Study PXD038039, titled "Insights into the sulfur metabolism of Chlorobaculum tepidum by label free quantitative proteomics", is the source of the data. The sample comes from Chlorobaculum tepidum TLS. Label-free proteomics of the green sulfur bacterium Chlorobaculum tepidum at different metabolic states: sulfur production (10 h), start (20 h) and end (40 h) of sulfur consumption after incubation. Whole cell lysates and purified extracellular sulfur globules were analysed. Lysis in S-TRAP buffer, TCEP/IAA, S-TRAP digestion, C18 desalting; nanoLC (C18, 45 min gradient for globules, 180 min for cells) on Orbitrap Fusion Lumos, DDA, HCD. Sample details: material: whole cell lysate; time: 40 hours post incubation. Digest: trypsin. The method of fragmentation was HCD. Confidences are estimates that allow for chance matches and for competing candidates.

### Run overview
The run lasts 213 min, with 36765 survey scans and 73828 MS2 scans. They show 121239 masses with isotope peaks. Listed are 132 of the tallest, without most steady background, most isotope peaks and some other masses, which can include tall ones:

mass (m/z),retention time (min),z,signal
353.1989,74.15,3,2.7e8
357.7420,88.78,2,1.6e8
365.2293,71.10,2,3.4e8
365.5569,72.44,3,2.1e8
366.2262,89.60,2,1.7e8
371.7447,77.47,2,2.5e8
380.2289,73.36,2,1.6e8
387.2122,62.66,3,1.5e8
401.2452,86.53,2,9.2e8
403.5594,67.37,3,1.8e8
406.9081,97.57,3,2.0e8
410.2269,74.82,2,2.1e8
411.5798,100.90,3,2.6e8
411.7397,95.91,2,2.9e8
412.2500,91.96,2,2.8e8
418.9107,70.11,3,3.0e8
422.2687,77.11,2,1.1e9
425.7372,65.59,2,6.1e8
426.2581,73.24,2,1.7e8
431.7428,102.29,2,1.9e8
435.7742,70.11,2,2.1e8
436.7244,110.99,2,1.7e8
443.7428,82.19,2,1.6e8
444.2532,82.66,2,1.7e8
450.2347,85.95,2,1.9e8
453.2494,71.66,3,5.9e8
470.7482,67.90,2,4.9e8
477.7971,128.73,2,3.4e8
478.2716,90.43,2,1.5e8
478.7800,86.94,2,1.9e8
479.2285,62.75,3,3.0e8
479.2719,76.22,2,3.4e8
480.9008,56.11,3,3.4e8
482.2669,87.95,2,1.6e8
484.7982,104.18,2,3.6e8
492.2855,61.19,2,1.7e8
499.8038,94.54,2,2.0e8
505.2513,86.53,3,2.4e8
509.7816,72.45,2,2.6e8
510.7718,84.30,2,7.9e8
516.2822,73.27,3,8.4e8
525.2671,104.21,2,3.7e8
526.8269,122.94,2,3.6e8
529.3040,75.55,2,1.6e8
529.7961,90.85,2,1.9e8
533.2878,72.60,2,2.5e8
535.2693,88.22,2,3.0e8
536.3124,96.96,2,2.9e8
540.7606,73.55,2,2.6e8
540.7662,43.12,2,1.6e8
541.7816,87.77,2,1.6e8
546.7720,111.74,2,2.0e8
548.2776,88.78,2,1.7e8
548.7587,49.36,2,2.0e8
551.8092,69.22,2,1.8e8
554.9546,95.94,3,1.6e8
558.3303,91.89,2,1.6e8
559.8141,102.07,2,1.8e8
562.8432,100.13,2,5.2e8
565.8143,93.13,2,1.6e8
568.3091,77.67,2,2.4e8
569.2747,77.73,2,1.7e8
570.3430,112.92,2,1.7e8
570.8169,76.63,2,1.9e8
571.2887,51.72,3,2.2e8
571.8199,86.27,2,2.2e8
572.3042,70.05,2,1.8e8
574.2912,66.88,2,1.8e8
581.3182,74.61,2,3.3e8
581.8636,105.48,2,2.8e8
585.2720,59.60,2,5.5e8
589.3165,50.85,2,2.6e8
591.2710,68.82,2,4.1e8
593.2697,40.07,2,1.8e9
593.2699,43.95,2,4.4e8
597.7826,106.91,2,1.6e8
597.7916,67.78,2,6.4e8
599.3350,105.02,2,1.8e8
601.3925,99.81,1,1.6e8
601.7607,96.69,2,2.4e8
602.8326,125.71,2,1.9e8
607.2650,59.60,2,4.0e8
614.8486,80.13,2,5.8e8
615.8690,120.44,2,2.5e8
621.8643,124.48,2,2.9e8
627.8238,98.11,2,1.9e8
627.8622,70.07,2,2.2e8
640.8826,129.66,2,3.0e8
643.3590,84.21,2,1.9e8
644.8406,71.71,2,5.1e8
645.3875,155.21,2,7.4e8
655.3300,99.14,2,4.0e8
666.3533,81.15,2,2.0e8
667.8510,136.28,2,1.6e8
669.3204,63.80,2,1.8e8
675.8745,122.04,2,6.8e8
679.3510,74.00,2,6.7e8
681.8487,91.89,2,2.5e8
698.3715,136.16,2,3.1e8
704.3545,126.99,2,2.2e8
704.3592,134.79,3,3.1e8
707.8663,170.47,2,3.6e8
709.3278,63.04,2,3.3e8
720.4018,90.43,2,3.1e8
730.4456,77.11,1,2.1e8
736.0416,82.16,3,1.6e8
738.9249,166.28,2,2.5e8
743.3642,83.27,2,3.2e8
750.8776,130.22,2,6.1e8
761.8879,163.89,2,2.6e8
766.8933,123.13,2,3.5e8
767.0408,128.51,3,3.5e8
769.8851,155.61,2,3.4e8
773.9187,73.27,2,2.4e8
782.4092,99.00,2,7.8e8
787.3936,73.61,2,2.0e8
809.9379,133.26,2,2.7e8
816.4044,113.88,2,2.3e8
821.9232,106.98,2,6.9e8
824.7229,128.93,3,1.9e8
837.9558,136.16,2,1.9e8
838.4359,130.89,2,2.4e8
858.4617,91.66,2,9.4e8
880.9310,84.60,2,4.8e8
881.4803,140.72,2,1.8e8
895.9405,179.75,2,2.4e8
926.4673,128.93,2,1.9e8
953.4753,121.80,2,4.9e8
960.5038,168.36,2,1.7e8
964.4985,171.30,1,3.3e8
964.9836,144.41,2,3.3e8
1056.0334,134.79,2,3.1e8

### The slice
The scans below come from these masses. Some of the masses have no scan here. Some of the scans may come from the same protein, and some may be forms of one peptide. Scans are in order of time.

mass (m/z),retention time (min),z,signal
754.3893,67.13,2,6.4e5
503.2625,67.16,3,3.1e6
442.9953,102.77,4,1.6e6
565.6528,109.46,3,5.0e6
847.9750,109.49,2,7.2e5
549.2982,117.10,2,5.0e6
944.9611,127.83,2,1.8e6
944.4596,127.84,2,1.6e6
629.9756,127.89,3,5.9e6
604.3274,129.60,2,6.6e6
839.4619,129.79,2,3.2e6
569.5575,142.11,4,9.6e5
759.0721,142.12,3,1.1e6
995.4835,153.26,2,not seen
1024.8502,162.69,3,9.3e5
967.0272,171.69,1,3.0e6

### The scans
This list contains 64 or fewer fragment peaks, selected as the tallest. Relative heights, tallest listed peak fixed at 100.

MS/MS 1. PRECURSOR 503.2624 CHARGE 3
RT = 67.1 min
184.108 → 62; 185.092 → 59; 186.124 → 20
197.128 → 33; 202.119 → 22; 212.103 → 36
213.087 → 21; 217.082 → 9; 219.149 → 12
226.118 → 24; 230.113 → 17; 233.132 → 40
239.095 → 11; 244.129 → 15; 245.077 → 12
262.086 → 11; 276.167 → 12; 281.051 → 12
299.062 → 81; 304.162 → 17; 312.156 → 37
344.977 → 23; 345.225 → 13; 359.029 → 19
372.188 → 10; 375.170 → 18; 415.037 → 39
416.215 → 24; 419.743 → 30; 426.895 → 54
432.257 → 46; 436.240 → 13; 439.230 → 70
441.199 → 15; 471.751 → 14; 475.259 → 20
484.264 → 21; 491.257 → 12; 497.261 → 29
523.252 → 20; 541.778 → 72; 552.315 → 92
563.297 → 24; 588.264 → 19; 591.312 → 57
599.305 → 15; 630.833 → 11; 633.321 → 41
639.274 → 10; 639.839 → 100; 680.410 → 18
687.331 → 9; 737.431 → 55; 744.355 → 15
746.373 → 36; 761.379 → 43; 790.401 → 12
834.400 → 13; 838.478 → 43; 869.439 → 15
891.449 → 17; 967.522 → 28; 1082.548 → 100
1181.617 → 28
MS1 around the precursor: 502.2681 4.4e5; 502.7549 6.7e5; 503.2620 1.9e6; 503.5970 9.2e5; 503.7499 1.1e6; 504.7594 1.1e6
Hits:
  QTPVDETGKLYTR [99%]
From: prolyl oligopeptidase (CT1301, Q8KCV9)
Assignments: internal GK at 186.124 | internal PV at 197.128 | a2 at 202.119 | b2-18 at 212.103 | b2-17 at 213.087 | internal DE-28 at 217.082 | b2 at 230.113 | internal DE at 245.077 | y2 at 276.167 | internal PVD at 312.156 | internal ETGK at 416.215 | y7^2+ at 419.743 | y11^3+ at 426.895 | y3 at 439.230 | internal PVDE at 441.199 | y8-18^2+ at 475.259 | y8^2+ at 484.264 | p-18^3+ at 497.261 | b5-18 at 523.252 | y9^2+ at 541.778 | y4 at 552.315 | y10^2+ at 591.312 | y11-18^2+ at 630.833 | y11^2+ at 639.839 | y5 at 680.410 | y6 at 737.431 | y7 at 838.478 | y8 at 967.522 | y9 at 1082.548 | y10 at 1181.617

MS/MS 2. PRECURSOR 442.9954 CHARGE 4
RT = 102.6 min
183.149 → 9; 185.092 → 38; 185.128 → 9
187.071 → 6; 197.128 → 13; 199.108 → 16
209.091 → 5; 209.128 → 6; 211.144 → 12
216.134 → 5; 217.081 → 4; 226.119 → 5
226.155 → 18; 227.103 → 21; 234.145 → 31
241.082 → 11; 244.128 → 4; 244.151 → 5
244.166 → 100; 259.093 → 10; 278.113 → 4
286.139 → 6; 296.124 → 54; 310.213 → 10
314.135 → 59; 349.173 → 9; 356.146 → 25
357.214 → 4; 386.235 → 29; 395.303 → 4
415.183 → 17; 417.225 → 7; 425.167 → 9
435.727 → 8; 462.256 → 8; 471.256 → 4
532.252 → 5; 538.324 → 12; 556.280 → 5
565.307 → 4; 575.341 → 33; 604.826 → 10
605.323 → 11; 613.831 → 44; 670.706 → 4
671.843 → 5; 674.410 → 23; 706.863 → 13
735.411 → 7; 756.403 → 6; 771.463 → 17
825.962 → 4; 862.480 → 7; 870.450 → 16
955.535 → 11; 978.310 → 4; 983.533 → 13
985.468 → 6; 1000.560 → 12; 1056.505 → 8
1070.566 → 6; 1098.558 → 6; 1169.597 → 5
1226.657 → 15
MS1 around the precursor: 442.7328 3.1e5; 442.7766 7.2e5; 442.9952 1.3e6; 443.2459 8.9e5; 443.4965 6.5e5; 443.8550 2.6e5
Hits:
  IADPYRPLENLKDPK [90%]
From: prolyl oligopeptidase (CT1301, Q8KCV9)
Assignments: b2 at 185.128 | y2-18 at 226.155 | y4^2+ at 244.151 | y2 at 244.166 | y12^2+ at 735.411 | b10 at 1169.597
Probable co-eluting peptide: LPVLLDSK, charge 2, m/z 442.78; its peaks: b2 at 211.144 | y2 at 234.145 | b3 at 310.213 | y3 at 349.173 | y4 at 462.256 | y5 at 575.341 | y6 at 674.410 | y7 at 771.463

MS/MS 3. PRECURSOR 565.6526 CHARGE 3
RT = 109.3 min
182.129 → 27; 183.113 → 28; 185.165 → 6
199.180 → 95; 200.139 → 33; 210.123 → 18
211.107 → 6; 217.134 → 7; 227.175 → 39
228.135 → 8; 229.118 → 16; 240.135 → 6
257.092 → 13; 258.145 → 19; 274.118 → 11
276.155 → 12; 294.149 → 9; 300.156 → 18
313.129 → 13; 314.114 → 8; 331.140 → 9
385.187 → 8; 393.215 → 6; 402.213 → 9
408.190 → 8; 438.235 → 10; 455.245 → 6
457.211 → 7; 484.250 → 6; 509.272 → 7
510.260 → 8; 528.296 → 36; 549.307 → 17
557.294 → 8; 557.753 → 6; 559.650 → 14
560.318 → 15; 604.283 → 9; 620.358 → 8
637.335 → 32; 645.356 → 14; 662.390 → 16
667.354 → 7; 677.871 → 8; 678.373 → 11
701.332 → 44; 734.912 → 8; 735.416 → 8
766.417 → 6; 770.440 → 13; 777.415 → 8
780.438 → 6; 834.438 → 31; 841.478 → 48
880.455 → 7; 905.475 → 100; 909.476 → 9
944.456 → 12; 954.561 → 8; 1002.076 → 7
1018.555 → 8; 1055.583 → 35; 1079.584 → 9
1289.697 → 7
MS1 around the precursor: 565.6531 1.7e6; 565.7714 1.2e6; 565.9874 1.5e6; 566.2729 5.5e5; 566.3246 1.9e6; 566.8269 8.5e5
Hits:
  QVLDAIPGRNELIEK [90%]
From: prolyl oligopeptidase (CT1301, Q8KCV9)
Assignments: a2 at 200.139 | b2-18 at 210.123 | b2-17 at 211.107 | b2 at 228.135 | y2-18 at 258.145 | y2 at 276.155 | internal LDA at 300.156 | b4-18 at 438.235 | b5-18 at 509.272 | b5-17 at 510.260 | y9^2+ at 528.296 | p-18^3+ at 559.650 | y11^2+ at 620.358 | internal PGRNEL at 667.354 | y12^2+ at 677.871 | y12^2+ iso1 at 678.373 | b14-17^2+ at 766.417 | b8-17 at 777.415 | y9 at 1055.583 | b12-17 at 1289.697
Probable co-eluting peptide: LLAGDIGM[+15.9949]VVK, charge 2, m/z 566.33; its peaks: b2 at 227.175 | y5 at 549.307 | y6 at 662.390 | y8 at 834.438 | y9 at 905.475 | y10 at 1018.555

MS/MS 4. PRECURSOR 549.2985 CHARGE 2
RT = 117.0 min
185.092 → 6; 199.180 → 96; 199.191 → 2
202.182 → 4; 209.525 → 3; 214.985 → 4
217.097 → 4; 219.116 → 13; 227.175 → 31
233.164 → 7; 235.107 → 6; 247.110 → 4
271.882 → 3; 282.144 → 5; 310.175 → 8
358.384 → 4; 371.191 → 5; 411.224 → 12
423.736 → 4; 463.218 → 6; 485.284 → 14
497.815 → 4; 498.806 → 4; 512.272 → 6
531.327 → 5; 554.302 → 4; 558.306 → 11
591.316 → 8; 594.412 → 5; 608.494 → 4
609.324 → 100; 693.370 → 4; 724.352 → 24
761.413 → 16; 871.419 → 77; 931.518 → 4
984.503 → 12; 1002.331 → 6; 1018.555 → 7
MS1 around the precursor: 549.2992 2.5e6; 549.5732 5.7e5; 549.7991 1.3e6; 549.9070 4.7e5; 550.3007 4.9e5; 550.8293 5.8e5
Hits:
  LLFDPTTYK [99%]
From: prolyl oligopeptidase (CT1301, Q8KCV9)
Assignments: a2 at 199.180 | b2 at 227.175 | y2 at 310.175 | y3 at 411.224 | internal PTTY at 463.218 | y4 at 512.272 | y5-18 at 591.316 | y5 at 609.324 | y6 at 724.352 | y7 at 871.419 | y8 at 984.503
Probable co-eluting peptide: M[+15.9949]VIGIPSGITEVEKR, charge 3, m/z 548.97; its peaks: b2 at 247.110 | y4 at 531.327 | y6 at 761.413 | y8 at 931.518 | y9 at 1018.555

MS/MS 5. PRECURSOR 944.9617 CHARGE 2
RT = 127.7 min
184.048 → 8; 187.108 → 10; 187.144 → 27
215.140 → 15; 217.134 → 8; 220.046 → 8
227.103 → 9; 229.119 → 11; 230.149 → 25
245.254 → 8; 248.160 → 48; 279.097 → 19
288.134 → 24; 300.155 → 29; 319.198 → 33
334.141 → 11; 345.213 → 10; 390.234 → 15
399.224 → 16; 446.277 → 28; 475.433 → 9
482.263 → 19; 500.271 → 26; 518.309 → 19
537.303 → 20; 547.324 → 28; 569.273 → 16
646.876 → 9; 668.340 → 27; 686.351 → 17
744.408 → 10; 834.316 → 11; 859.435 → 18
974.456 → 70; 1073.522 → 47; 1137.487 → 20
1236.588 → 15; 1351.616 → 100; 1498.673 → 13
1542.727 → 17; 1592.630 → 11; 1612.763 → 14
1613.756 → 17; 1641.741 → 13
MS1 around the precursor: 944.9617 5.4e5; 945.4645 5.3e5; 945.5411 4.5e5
Hits:
  TLFRPEDDVYDFAATK picked at isotope +1 [99%]
From: prolyl oligopeptidase (CT1301, Q8KCV9)
Assignments: a2 at 187.144 | b2 at 215.140 | internal PE at 227.103 | y2-18 at 230.149 | y2 at 248.160 | internal YD at 279.097 | y3 at 319.198 | internal DFA at 334.141 | y4 at 390.234 | b4 at 518.309 | y5 at 537.303 | b6 at 744.408 | b7 at 859.435 | b8 at 974.456 | b9 at 1073.522 | b10 at 1236.588 | b11 at 1351.616 | b12 at 1498.673

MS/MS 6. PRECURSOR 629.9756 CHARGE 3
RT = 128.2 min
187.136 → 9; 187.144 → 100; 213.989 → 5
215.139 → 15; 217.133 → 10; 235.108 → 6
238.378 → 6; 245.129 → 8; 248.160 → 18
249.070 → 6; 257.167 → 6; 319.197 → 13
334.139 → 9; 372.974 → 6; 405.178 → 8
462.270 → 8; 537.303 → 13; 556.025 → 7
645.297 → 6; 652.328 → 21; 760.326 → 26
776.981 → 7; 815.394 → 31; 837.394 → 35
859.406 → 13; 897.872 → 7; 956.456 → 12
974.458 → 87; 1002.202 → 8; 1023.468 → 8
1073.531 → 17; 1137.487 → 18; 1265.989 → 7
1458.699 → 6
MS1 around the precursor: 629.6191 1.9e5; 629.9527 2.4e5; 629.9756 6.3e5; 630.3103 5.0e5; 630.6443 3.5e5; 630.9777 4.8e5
Hits:
  TLFRPEDDVYDFAATK [90%]
From: prolyl oligopeptidase (CT1301, Q8KCV9)
Assignments: a2 at 187.144 | b2 at 215.139 | y2 at 248.160 | y3 at 319.197 | internal DFA at 334.139 | internal DFAA at 405.178 | y5 at 537.303 | y6 at 652.328 | y7 at 815.394 | y14^2+ at 837.394 | b8-18 at 956.456 | b8 at 974.458 | b9 at 1073.531

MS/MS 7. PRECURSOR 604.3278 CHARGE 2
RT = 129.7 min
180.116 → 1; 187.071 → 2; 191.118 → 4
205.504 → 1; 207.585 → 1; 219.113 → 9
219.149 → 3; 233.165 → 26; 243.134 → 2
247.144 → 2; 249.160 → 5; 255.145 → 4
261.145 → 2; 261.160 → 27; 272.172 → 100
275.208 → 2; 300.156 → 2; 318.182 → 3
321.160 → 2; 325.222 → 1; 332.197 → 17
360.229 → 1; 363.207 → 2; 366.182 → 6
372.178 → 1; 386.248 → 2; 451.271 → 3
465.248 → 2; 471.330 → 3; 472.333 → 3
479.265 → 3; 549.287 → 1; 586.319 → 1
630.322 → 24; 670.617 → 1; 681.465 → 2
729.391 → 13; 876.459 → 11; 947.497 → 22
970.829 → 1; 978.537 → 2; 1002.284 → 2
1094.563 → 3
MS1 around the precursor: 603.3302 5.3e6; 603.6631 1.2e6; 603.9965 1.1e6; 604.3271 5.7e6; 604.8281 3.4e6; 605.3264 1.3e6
Hits:
  IFAFVGSVDPR [99%]
From: prolyl oligopeptidase (CT1301, Q8KCV9)
Assignments: internal FA-28 at 191.118 | internal FA at 219.113 | internal FV-28 at 219.149 | a2 at 233.165 | internal FV at 247.144 | y2-17 at 255.145 | b2 at 261.160 | y2 at 272.172 | internal AFV at 318.182 | b3 at 332.197 | internal FAF at 366.182 | a4 at 451.271 | y9-18^2+ at 465.248 | b4 at 479.265 | y6 at 630.322 | y7 at 729.391 | y8 at 876.459 | y9 at 947.497 | y10 at 1094.563

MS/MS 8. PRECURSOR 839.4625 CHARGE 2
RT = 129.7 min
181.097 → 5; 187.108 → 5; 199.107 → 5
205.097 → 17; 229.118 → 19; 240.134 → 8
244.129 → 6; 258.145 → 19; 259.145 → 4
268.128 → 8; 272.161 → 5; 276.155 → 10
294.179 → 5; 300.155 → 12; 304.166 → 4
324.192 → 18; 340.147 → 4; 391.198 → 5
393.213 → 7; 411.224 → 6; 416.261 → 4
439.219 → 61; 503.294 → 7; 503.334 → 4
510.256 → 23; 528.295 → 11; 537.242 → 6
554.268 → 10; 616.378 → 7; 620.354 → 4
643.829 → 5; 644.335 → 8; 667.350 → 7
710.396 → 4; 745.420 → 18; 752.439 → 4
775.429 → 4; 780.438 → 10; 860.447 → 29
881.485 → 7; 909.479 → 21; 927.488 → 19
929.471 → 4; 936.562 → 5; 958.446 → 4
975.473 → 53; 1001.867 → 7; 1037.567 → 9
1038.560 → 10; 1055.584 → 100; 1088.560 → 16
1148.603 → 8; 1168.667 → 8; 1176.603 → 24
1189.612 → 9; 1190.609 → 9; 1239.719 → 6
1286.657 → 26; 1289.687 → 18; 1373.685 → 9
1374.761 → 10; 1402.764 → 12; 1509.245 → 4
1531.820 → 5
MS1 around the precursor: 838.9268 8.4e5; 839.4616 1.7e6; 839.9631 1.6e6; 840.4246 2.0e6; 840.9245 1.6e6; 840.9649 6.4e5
Relative to scan 3, the neutral mass is about 17.03 Da lighter. The peaks in common include that scan's y2, y9, y9^2+ and y11^2+.
Hits:
  [-17.0265]-QVLDAIPGRNELIEK [99%]
From: prolyl oligopeptidase (CT1301, Q8KCV9)
Assignments: internal LD at 229.118 | y2-18 at 258.145 | y2 at 276.155 | internal LDA at 300.155 | b3 at 324.192 | a4 at 411.224 | b4 at 439.219 | b5 at 510.256 | y9^2+ at 528.295 | internal PGRNE at 554.268 | y11^2+ at 620.354 | internal PGRNEL at 667.350 | y14-17^2+ at 775.429 | y9-18 at 1037.567 | y9-17 at 1038.560 | y9 at 1055.584 | a11 at 1148.603 | y10 at 1168.667 | b11 at 1176.603 | b12 at 1289.687 | b13 at 1402.764 | b14 at 1531.820

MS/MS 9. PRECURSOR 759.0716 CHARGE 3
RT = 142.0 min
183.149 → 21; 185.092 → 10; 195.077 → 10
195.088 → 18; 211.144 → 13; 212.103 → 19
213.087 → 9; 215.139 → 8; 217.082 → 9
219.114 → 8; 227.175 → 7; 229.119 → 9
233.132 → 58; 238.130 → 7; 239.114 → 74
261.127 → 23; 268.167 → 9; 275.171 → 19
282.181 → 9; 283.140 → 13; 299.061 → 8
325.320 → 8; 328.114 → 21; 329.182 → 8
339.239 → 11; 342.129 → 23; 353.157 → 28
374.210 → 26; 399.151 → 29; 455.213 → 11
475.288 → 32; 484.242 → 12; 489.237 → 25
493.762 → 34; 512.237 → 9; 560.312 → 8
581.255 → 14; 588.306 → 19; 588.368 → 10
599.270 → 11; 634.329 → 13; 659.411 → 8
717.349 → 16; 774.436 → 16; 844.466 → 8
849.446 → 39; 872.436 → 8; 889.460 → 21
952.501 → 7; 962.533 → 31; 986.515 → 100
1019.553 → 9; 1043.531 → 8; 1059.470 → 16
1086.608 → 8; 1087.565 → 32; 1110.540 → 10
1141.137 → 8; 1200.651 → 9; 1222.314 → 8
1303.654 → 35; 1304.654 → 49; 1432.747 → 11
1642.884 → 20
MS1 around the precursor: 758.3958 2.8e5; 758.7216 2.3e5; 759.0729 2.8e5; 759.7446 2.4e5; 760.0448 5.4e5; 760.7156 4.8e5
Hits:
  THNPALPIKPEDIPSVIYDR [90%]
From: prolyl oligopeptidase (CT1301, Q8KCV9)
Assignments: b2 at 239.114 | b5^2+ at 261.127 | internal PAL at 282.181 | internal NPA at 283.140 | internal PIK at 339.239 | internal PED at 342.129 | b3 at 353.157 | internal PEDI at 455.213 | internal PSVIY at 560.312 | b6 at 634.329 | b8 at 844.466 | y7 at 849.446 | y8 at 962.533 | y11 at 1303.654 | y11 iso1 at 1304.654

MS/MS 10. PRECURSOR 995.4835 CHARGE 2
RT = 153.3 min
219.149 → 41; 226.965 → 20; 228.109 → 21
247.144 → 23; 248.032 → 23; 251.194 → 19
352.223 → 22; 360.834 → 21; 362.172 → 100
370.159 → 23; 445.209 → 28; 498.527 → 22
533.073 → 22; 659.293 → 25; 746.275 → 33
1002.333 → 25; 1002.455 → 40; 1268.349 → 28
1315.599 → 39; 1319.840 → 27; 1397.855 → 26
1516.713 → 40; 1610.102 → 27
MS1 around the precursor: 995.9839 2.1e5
Hits:
  VFDLSITDNDHYFYLK [60%]
From: prolyl oligopeptidase (CT1301, Q8KCV9), if the peptide is right
Assignments: a2 at 219.149 | b2 at 247.144 | b3 at 362.172 | y10 at 1315.599

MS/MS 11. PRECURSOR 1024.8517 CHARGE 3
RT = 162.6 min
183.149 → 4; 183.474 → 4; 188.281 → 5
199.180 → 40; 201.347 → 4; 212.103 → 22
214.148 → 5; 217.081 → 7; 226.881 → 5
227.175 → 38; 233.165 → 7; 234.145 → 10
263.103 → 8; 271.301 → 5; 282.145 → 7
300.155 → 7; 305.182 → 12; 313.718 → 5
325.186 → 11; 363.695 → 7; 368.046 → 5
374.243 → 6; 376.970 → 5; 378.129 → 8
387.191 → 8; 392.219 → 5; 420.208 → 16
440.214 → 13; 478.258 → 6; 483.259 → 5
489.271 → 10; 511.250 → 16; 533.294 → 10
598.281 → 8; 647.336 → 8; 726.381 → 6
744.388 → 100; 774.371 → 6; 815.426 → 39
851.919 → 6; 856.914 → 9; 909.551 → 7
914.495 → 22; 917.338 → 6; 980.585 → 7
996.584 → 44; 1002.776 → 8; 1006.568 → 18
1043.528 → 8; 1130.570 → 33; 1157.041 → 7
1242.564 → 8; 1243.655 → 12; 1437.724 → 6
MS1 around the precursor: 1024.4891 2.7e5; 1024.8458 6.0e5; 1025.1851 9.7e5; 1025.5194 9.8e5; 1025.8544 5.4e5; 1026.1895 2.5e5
Hits:
  LLFDPTTYKDGSGSTFVISEVAPNIDASK [99%]
From: prolyl oligopeptidase (CT1301, Q8KCV9)
Assignments: a2 at 199.180 | internal PN at 212.103 | internal SE at 217.081 | b2 at 227.175 | y2 at 234.145 | internal FD at 263.103 | internal PTT-18 at 282.145 | internal PTT at 300.155 | y3 at 305.182 | internal PNI at 325.186 | y7-18^2+ at 363.695 | b3 at 374.243 | y4 at 420.208 | internal PNID at 440.214 | b4 at 489.271 | internal PNIDA at 511.250 | y5 at 533.294 | internal PNIDAS at 598.281 | y6 at 647.336 | y7-18 at 726.381 | y7 at 744.388 | y8 at 815.426 | b16-18^2+ at 856.914 | y9 at 914.495 | y10 at 1043.528 | y11 at 1130.570 | y12 at 1243.655

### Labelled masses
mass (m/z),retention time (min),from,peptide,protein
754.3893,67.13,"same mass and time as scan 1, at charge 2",QTPVDETGKLYTR,prolyl oligopeptidase (Q8KCV9)
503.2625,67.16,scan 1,QTPVDETGKLYTR,prolyl oligopeptidase (Q8KCV9)
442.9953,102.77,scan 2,IADPYRPLENLKDPK,prolyl oligopeptidase (Q8KCV9)
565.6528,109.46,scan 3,QVLDAIPGRNELIEK,prolyl oligopeptidase (Q8KCV9)
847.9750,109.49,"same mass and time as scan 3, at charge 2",QVLDAIPGRNELIEK,prolyl oligopeptidase (Q8KCV9)
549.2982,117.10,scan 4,LLFDPTTYK,prolyl oligopeptidase (Q8KCV9)
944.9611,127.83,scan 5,TLFRPEDDVYDFAATK picked at isotope +1,prolyl oligopeptidase (Q8KCV9)
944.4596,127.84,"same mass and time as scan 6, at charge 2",TLFRPEDDVYDFAATK,prolyl oligopeptidase (Q8KCV9)
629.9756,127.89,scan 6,TLFRPEDDVYDFAATK,prolyl oligopeptidase (Q8KCV9)
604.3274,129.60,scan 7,IFAFVGSVDPR,prolyl oligopeptidase (Q8KCV9)
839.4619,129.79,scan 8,[-17.0265]-QVLDAIPGRNELIEK,prolyl oligopeptidase (Q8KCV9)
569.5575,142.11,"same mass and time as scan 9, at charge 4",THNPALPIKPEDIPSVIYDR,prolyl oligopeptidase (Q8KCV9)
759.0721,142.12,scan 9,THNPALPIKPEDIPSVIYDR,prolyl oligopeptidase (Q8KCV9)
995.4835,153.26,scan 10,VFDLSITDNDHYFYLK (uncertain),"prolyl oligopeptidase (Q8KCV9), if the peptide is right"
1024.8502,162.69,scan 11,LLFDPTTYKDGSGSTFVISEVAPNIDASK,prolyl oligopeptidase (Q8KCV9)
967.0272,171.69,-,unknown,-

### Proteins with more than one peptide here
- Scans 1, 2, 3, 4, 5, 6, 7, 8, 9 and 11: 8 peptides of prolyl oligopeptidase (CT1301, Q8KCV9). These scans cover residues 17-31, 45-59, 87-99, 108-136, 223-242, 247-257 and 277-292 of its 695 residues. Scan 10 may belong here too.